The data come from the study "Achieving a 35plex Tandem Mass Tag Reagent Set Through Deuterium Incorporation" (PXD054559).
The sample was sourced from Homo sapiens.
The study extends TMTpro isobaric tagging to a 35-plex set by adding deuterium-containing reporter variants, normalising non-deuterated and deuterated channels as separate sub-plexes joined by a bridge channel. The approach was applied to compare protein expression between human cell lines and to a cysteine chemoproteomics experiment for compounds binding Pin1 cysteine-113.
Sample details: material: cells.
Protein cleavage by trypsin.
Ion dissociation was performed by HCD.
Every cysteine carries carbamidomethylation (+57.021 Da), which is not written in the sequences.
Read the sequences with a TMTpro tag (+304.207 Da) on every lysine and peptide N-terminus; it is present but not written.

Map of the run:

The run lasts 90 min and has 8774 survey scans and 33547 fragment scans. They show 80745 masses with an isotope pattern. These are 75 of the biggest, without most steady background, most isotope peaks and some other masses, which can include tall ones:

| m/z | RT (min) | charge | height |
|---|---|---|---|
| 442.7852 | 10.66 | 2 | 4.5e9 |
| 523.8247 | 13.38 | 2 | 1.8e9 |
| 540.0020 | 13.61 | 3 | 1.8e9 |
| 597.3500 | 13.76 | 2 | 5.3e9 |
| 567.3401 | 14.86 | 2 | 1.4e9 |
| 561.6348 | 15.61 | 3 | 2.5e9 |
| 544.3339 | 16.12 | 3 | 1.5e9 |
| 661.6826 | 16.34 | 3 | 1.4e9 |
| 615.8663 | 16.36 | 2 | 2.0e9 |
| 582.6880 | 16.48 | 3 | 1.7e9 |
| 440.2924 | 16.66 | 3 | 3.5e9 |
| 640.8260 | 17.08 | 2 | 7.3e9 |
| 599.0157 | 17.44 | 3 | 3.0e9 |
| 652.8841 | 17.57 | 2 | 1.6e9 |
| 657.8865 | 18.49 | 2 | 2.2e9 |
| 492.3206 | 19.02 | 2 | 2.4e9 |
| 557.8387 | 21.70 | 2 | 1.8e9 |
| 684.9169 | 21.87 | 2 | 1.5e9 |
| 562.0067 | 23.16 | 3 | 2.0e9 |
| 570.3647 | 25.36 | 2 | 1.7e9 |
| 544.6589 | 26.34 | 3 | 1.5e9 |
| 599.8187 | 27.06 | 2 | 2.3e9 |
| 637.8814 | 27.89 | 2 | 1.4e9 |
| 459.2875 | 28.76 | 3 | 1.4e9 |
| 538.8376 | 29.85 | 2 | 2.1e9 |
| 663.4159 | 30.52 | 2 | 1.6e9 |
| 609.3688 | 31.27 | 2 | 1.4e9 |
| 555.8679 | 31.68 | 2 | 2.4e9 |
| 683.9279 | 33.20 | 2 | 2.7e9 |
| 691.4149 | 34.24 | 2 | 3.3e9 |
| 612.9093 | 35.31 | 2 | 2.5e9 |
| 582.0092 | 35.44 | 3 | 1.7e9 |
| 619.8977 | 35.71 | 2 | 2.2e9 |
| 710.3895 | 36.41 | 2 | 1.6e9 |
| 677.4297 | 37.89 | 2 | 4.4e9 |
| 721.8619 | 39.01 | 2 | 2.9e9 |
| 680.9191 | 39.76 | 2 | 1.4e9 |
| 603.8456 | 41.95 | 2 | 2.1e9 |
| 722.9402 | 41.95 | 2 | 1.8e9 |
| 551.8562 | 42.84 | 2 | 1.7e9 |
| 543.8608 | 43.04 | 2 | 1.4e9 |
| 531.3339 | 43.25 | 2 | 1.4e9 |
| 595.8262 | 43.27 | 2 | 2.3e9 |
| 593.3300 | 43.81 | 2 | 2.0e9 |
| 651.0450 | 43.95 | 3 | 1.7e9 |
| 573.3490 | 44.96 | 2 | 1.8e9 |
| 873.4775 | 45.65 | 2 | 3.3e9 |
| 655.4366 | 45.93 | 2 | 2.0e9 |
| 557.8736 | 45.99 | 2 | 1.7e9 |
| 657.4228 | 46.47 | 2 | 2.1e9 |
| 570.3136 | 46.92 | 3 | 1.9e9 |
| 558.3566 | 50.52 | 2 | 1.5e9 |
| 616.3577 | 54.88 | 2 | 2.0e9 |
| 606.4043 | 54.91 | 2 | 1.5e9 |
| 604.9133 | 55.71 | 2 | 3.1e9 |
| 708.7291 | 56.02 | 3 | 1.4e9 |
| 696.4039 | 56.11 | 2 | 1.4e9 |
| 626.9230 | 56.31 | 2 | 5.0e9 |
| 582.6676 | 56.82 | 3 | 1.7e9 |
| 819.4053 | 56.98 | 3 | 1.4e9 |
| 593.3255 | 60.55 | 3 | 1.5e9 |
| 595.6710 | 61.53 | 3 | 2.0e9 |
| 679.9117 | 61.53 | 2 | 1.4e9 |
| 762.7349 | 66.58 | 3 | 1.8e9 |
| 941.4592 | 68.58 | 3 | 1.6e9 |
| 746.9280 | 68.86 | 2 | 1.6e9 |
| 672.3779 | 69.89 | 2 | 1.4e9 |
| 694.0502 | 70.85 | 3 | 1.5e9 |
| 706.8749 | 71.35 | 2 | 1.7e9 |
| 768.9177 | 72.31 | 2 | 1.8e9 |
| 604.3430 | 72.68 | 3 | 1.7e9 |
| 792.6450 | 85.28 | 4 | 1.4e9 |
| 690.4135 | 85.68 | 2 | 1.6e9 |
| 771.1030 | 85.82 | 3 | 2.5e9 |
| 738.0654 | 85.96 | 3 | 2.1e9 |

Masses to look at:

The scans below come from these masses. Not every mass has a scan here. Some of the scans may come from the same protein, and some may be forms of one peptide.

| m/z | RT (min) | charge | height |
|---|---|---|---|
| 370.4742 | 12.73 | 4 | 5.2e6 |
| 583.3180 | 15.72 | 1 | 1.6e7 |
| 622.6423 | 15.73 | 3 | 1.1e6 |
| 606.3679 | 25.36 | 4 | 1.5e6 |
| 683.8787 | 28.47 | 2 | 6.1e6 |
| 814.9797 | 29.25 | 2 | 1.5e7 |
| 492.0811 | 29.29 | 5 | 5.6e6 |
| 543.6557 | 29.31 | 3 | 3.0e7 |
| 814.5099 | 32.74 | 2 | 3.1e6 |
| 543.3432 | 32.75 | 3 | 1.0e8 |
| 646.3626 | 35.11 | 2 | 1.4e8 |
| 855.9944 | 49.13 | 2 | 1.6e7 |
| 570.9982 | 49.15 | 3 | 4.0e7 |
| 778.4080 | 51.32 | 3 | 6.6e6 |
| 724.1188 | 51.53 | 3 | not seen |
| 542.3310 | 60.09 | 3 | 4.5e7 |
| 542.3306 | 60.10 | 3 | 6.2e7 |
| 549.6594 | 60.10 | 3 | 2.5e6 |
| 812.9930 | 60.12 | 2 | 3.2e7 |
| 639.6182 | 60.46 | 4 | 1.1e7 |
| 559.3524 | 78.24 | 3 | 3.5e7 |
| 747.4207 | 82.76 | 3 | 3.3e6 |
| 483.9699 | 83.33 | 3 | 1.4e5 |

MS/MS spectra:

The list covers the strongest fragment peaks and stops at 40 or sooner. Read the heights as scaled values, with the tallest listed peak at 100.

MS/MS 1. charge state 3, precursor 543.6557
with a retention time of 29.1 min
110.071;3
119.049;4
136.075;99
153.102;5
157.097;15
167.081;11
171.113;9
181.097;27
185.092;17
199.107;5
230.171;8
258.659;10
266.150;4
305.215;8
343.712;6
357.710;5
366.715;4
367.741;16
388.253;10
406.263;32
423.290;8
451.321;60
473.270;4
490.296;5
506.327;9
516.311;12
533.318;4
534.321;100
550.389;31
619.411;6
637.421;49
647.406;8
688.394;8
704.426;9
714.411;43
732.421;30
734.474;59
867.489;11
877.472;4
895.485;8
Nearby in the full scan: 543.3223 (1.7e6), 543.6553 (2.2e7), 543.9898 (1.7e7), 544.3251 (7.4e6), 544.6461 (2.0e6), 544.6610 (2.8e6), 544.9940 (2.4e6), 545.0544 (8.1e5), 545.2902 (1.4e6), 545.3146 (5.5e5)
Assignment: TQPTYPSVK, probability 99%
From: NF-kappa-B-repressing factor (NKRF, O15226)
Fragment annotation: y1+ = 451.321, y2+ = 550.389, y3+ = 637.421, y4+ = 734.474, y4++ = 367.741, b1+ = 406.263, b2+ = 534.321, b4+ = 732.421, b5+ = 895.485, y3-H2O+ = 619.411, b2-H2O+ = 516.311, b4-H2O+ = 714.411, b5-H2O+ = 877.472, a2+ = 506.327, a4+ = 704.426, a5+ = 867.489, int PS-CO = 157.097, int PS-H2O = 167.081, int PT-CO = 171.113, int PT-H2O = 181.097, int PS = 185.092, int PT = 199.107, imm. Y = 136.075, cleaved tag = 305.215

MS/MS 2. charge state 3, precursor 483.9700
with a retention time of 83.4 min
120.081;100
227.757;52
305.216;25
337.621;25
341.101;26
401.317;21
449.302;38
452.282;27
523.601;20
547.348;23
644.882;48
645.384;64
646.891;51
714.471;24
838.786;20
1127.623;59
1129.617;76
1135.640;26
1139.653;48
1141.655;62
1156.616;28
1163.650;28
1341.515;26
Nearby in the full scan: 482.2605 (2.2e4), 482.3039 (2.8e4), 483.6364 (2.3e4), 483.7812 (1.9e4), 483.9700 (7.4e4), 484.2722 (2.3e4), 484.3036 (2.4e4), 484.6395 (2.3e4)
Assignment: no reliable match

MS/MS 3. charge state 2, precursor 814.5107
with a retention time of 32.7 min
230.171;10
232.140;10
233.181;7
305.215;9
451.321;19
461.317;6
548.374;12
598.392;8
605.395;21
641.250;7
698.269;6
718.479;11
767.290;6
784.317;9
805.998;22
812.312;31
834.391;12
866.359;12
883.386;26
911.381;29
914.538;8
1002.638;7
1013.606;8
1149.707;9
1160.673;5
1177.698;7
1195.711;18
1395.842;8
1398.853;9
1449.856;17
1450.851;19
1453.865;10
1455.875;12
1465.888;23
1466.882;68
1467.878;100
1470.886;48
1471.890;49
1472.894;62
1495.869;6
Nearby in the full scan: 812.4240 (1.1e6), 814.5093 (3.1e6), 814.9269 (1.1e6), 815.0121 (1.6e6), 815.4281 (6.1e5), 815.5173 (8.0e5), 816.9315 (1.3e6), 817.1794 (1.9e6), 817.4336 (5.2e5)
Assignment: RLQTQVFK, probability 90%
From: Small ribosomal subunit protein uS4 (RPS9, P46781)
Fragment annotation: y1+ = 451.321, y2+ = 598.392, b1+ = 461.317, b7+ = 1177.698, y7-H2O+ = 1149.707, b5-NH3+ = 914.538, b6-NH3+ = 1013.606, b7-NH3+ = 1160.673, precursor-NH3++ = 805.998, cleaved tag = 305.215

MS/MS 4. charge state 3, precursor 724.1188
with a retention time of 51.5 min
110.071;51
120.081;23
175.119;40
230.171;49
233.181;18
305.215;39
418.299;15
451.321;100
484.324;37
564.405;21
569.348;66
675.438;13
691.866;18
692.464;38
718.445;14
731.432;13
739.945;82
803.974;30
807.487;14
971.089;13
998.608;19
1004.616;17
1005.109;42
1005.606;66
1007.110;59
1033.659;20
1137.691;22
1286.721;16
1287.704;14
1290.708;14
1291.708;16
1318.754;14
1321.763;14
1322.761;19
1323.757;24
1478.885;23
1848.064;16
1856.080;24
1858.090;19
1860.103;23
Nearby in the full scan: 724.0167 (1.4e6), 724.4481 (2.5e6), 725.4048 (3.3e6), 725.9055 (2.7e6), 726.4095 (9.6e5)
Assignment: RKEDLLDQLK, probability 99%
From: NF-kappa-B-repressing factor (NKRF, O15226)
Fragment annotation: y1+ = 451.321, y2+ = 564.405, y3+ = 692.464, y4+ = 807.487, y6+ = 1033.659, b4+ = 1137.691, b4++ = 569.348, b7+ = 1478.885, b7++ = 739.945, b8++ = 803.974, y3-NH3+ = 675.438, b7-NH3++ = 731.432, precursor-NH3+++ = 718.445, cleaved tag = 305.215

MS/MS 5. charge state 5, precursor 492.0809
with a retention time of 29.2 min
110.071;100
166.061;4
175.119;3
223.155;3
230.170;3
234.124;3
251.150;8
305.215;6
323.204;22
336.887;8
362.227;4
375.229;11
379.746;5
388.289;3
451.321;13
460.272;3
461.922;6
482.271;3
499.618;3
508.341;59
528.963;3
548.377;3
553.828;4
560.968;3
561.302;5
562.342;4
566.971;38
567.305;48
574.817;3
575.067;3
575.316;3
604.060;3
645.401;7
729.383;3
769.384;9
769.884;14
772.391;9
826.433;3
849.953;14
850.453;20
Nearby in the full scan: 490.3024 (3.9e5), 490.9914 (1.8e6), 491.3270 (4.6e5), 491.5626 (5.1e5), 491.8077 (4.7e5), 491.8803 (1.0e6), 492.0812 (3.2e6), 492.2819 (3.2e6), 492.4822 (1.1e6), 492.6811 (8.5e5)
Assignment: RKDDMELSDLHGK, probability 99%
From: Pyruvate dehydrogenase phosphatase regulatory subunit, mitochondrial (PDPR, Q8NCN5)
Fragment annotation: y1+ = 451.321, y2+ = 508.341, y3+ = 645.401, y3++ = 323.204, y4++ = 379.746, b3+++ = 336.887, b4++ = 562.342, b4+++ = 375.229, b6+++ = 461.922, b7+++ = 499.618, b9++ = 849.953, b9+++ = 566.971, b4-NH3++ = 553.828, int LH-CO = 223.155, int LH = 251.150, imm. H = 110.071, cleaved tag = 305.215, b9+++ isotope = 567.305, b9++ isotope = 850.453

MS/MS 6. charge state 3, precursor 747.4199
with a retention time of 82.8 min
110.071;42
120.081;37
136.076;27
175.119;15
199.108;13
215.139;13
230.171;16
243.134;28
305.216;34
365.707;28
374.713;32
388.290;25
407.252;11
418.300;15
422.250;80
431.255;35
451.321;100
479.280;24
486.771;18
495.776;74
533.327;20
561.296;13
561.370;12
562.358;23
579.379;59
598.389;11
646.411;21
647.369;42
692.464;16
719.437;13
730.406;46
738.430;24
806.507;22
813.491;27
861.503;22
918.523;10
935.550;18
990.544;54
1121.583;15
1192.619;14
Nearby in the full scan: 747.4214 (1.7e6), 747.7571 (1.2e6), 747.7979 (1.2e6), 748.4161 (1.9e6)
Assignment: SSPATLEMAIENLQK, probability 99%
From: DNA-binding protein RFX2 (RFX2, P48378)
Fragment annotation: y1+ = 451.321, y2+ = 579.379, y3+ = 692.464, y4+ = 806.507, y5+ = 935.550, b2+ = 479.280, b4+ = 647.369, b6+ = 861.503, b7+ = 990.544, b8+ = 1121.583, b9+ = 1192.619, y2-H2O+ = 561.370, y2-NH3+ = 562.358, y5-NH3+ = 918.523, b5-H2O+ = 730.406, int TL = 215.139, int LE = 243.134, cleaved tag = 305.216

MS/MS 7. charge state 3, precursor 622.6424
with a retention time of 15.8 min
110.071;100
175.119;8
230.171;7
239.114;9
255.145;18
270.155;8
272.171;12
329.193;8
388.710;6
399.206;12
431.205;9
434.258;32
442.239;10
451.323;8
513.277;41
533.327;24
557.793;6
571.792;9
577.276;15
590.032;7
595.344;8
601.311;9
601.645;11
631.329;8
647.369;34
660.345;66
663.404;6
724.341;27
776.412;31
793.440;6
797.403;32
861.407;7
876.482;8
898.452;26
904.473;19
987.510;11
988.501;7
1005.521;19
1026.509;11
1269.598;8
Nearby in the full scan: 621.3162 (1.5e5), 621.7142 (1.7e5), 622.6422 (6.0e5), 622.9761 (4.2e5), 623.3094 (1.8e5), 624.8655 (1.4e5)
Assignment: EVNEQTHFASM[Oxidation]PR, probability 99%
From: NF-kappa-B-repressing factor (NKRF, O15226)
Fragment annotation: y1+ = 175.119, y2+ = 272.171, y5+ = 577.276, y6+ = 724.341, y7+ = 861.407, y7++ = 431.205, b1+ = 434.258, b2+ = 533.327, b3+ = 647.369, b4+ = 776.412, b5+ = 904.473, b6+ = 1005.521, b7++ = 571.792, y2-NH3+ = 255.145, y4-CH4SO+ = 442.239, y5-CH4SO+ = 513.277, y6-CH4SO+ = 660.345, y7-CH4SO+ = 797.403, y7-CH4SO++ = 399.206, y8-CH4SO+ = 898.452, y9-CH4SO+ = 1026.509, y11-CH4SO+ = 1269.598, b6-H2O+ = 987.510, b6-NH3+ = 988.501, precursor-CH4SO+++ = 601.311, int TH = 239.114, imm. H = 110.071, precursor-CH4SO+++ isotope = 601.645

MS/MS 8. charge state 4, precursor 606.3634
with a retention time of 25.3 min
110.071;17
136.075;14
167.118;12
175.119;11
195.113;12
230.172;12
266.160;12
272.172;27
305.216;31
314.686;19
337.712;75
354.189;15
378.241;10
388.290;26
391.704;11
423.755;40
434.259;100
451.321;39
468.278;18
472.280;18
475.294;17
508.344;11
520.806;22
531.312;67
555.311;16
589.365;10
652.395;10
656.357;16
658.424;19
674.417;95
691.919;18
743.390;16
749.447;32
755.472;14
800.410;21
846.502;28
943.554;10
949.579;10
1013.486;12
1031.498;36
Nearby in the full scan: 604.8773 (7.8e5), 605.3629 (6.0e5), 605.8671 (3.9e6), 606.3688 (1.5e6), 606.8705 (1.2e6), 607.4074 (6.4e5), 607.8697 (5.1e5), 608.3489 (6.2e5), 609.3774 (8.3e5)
Assignment: EPPPPQKPPPPNSK, probability 99%
From: Protein ENL (MLLT1, Q03111)
Fragment annotation: y1+ = 451.321, y3+ = 652.395, y4+ = 749.447, y5+ = 846.502, y5++ = 423.755, y6+ = 943.554, y6++ = 472.280, y7++ = 520.806, b1+ = 434.259, b2+ = 531.312, b7++ = 691.919, int PQK = 658.424, int PPQK = 755.472, int PPPPQK = 949.579, cleaved tag = 305.216

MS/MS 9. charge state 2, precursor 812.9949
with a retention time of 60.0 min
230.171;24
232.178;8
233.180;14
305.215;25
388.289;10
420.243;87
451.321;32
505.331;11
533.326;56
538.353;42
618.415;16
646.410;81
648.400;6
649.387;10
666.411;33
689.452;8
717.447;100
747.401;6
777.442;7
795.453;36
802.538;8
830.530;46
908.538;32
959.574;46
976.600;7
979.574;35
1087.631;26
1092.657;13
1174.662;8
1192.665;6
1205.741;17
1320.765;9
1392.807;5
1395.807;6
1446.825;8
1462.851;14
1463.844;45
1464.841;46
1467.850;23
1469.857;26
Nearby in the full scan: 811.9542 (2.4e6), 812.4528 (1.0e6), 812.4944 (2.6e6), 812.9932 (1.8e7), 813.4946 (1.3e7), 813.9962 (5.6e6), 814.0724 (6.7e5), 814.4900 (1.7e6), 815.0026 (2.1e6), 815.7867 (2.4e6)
Assignment: DLLALEQSK, probability 99%
From: Pyruvate dehydrogenase phosphatase regulatory subunit, mitochondrial (PDPR, Q8NCN5)
Fragment annotation: y1+ = 451.321, y2+ = 538.353, y3+ = 666.411, y4+ = 795.453, y5+ = 908.538, y6+ = 979.574, y7+ = 1092.657, y8+ = 1205.741, b1+ = 420.243, b2+ = 533.326, b3+ = 646.410, b4+ = 717.447, b5+ = 830.530, b6+ = 959.574, b7+ = 1087.631, b8+ = 1174.662, y3-H2O+ = 648.400, y3-NH3+ = 649.387, y4-H2O+ = 777.442, a2+ = 505.331, a3+ = 618.415, a4+ = 689.452, a5+ = 802.538, cleaved tag = 305.215

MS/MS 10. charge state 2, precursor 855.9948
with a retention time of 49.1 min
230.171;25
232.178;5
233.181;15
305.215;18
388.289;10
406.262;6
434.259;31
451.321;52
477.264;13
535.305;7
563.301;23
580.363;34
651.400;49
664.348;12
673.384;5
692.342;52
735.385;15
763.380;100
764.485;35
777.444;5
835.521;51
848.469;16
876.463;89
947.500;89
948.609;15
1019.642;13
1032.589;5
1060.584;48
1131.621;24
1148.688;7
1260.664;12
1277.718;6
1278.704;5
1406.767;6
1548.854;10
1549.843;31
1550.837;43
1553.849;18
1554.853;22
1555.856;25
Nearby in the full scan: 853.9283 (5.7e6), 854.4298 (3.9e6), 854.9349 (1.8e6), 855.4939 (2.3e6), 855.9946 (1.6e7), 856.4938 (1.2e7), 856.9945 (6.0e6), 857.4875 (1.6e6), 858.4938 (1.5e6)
Assignment: EEEAIALAEK, probability 99%
From: Ras-related protein Rab-27A (RAB27A, P51159)
Fragment annotation: y1+ = 451.321, y2+ = 580.363, y3+ = 651.400, y4+ = 764.485, y5+ = 835.521, y6+ = 948.609, y7+ = 1019.642, y8+ = 1148.688, y9+ = 1277.718, b1+ = 434.259, b2+ = 563.301, b3+ = 692.342, b4+ = 763.380, b5+ = 876.463, b6+ = 947.500, b7+ = 1060.584, b8+ = 1131.621, b9+ = 1260.664, a1+ = 406.262, a2+ = 535.305, a3+ = 664.348, a4+ = 735.385, a5+ = 848.469, a7+ = 1032.589, cleaved tag = 305.215

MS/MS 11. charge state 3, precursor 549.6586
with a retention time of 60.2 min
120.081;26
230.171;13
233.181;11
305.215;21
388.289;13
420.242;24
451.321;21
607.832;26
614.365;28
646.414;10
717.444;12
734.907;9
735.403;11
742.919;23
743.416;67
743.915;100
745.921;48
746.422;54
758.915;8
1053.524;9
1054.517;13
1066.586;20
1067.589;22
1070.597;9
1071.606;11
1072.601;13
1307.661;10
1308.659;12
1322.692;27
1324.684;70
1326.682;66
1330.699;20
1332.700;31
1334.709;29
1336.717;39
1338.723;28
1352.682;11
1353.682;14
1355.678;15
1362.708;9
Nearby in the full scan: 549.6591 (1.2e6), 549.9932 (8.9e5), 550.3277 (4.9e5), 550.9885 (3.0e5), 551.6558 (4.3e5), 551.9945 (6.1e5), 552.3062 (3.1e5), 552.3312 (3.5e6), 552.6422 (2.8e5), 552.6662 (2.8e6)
Assignment: DLLCSFRK, probability 25%; else anything else, probability 75%
Fragment annotation: y1+ = 451.321, y7++ = 614.365, b1+ = 420.242, b3+ = 646.414, imm. F = 120.081, cleaved tag = 305.215

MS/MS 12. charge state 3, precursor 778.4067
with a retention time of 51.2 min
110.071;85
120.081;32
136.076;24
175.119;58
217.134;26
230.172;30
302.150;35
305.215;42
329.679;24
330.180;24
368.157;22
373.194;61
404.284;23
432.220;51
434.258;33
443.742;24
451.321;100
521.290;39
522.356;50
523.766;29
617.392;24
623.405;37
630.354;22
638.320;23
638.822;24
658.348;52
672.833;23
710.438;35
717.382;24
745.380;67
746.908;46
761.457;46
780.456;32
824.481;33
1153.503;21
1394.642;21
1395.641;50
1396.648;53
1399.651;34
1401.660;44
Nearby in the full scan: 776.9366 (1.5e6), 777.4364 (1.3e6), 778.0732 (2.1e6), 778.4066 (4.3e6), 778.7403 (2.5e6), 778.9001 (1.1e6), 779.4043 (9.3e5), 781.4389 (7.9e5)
Assignment: ESHSPFGLDSFNSTAK as its M+1 isotope, probability 99%
From: Lysine-specific demethylase 3B (KDM3B, Q7LBC6)
Fragment annotation: y1+ = 451.321, y2+ = 522.356, y3+ = 623.405, y4+ = 710.438, y5+ = 824.481, b1+ = 434.258, b2+ = 521.290, b3+ = 658.348, b3++ = 329.679, b4+ = 745.380, b4++ = 373.194, b7++ = 523.766, a3+ = 630.354, a4+ = 717.382, int PFG = 302.150, imm. H = 110.071, imm. F = 120.081, cleaved tag = 305.215, b3++ isotope = 330.180

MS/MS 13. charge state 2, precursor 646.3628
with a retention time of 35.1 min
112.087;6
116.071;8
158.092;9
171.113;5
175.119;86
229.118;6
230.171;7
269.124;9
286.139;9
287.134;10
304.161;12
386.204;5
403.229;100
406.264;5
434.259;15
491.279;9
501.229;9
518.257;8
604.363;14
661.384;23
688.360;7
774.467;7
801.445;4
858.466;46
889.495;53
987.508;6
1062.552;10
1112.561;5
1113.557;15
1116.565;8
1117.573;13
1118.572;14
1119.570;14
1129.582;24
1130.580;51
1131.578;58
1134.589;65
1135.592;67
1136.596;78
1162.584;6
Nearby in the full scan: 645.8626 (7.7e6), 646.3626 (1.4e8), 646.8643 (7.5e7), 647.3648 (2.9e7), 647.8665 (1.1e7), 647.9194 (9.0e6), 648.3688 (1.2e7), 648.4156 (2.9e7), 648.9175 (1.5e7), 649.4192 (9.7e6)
Assignment: EGLGLDVER, probability 99%
From: NF-kappa-B-repressing factor (NKRF, O15226)
Fragment annotation: y1+ = 175.119, y2+ = 304.161, y3+ = 403.229, y4+ = 518.257, y6+ = 688.360, y7+ = 801.445, y8+ = 858.466, b1+ = 434.259, b2+ = 491.279, b3+ = 604.363, b4+ = 661.384, b5+ = 774.467, b6+ = 889.495, y1-NH3+ = 158.092, y2-NH3+ = 287.134, y3-NH3+ = 386.204, y4-NH3+ = 501.229, a1+ = 406.264, int GL = 171.113, int LD = 229.118, int GLD = 286.139, imm. R-NH3 = 112.087

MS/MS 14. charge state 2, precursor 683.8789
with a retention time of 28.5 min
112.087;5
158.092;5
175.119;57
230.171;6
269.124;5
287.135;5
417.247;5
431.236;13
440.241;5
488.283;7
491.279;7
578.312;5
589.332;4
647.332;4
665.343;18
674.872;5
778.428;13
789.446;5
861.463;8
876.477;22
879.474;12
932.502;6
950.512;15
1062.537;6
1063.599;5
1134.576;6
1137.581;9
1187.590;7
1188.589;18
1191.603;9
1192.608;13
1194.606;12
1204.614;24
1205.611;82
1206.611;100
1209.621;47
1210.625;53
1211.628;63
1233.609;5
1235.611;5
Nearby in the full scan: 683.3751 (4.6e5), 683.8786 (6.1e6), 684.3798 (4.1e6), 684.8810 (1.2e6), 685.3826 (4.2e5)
Assignment: GESSLTALER, probability 99%
From: Cell division cycle-associated protein 2 (CDCA2, Q69YH5)
Fragment annotation: y1+ = 175.119, y3+ = 417.247, y4+ = 488.283, y5+ = 589.332, y7+ = 789.446, y8+ = 876.477, b2+ = 491.279, b3+ = 578.312, b4+ = 665.343, b5+ = 778.428, b6+ = 879.474, b7+ = 950.512, b8+ = 1063.599, y1-NH3+ = 158.092, y2-NH3+ = 287.135, b4-H2O+ = 647.332, b6-H2O+ = 861.463, b7-H2O+ = 932.502, precursor-H2O++ = 674.872, imm. R-NH3 = 112.087

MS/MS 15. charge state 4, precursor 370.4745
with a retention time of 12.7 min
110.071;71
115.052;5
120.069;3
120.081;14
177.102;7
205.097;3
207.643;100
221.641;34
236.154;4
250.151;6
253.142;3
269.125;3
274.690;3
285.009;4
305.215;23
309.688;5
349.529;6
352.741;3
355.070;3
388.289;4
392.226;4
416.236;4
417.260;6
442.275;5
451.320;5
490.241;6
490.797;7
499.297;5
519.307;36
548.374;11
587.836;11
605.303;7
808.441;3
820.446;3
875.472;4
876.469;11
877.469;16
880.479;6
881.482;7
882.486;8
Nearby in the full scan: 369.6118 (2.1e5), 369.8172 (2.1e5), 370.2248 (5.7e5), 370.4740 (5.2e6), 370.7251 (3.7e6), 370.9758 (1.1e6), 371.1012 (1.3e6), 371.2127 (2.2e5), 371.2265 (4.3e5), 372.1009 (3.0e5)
Assignment: HGFERPK, probability 99%
From: Pyruvate dehydrogenase phosphatase regulatory subunit, mitochondrial (PDPR, Q8NCN5)
Fragment annotation: y1+ = 451.320, y2+ = 548.374, y2++ = 274.690, y3++ = 352.741, y4++ = 417.260, y5++ = 490.797, y6++ = 519.307, b1+ = 442.275, b1++ = 221.641, b2+ = 499.297, b2++ = 250.151, int GF-CO = 177.102, int GF = 205.097, int GFER = 490.241, imm. H = 110.071, imm. F = 120.081, cleaved tag = 305.215

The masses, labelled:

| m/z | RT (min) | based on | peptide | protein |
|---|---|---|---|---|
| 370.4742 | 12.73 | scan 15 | HGFERPK | PDPR |
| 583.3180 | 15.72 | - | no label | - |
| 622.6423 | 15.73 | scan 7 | EVNEQTHFASM[Oxidation]PR | NKRF |
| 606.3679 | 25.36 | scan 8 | EPPPPQKPPPPNSK | MLLT1 |
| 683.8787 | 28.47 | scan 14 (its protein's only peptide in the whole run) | GESSLTALER | CDCA2 (rests on one peptide) |
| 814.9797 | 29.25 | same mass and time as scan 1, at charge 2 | TQPTYPSVK | NKRF |
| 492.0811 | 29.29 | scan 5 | RKDDMELSDLHGK | PDPR |
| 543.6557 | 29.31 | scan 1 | TQPTYPSVK | NKRF |
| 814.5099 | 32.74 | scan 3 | RLQTQVFK | RPS9 |
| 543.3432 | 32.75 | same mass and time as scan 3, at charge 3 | RLQTQVFK | RPS9 |
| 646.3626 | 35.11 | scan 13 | EGLGLDVER | NKRF |
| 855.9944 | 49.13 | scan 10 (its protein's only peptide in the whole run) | EEEAIALAEK | RAB27A (rests on one peptide) |
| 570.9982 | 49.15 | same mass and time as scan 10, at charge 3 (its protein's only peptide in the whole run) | EEEAIALAEK | RAB27A (rests on one peptide) |
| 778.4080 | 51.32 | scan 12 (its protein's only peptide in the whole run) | ESHSPFGLDSFNSTAK as its M+1 isotope | KDM3B (rests on one peptide) |
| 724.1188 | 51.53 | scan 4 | RKEDLLDQLK | NKRF |
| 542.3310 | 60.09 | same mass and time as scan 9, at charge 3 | DLLALEQSK | PDPR |
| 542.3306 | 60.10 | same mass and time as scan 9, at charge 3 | DLLALEQSK | PDPR |
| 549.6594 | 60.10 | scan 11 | DLLCSFRK (only a guess) | - |
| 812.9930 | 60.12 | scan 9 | DLLALEQSK | PDPR |
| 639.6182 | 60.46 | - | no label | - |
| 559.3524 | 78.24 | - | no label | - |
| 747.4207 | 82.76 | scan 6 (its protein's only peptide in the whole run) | SSPATLEMAIENLQK | RFX2 (rests on one peptide) |
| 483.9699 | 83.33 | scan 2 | no label | - |

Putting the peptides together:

- Scans 1, 4, 7 and 13: 4 peptides of NF-kappa-B-repressing factor (NKRF, O15226). These scans cover residues 82-94, 412-420, 589-597 and 665-674 of its 690 residues.
- Scans 5, 9 and 15: 3 peptides of Pyruvate dehydrogenase phosphatase regulatory subunit, mitochondrial (PDPR, Q8NCN5). These scans cover residues 477-483, 491-499 and 867-879 of its 879 residues.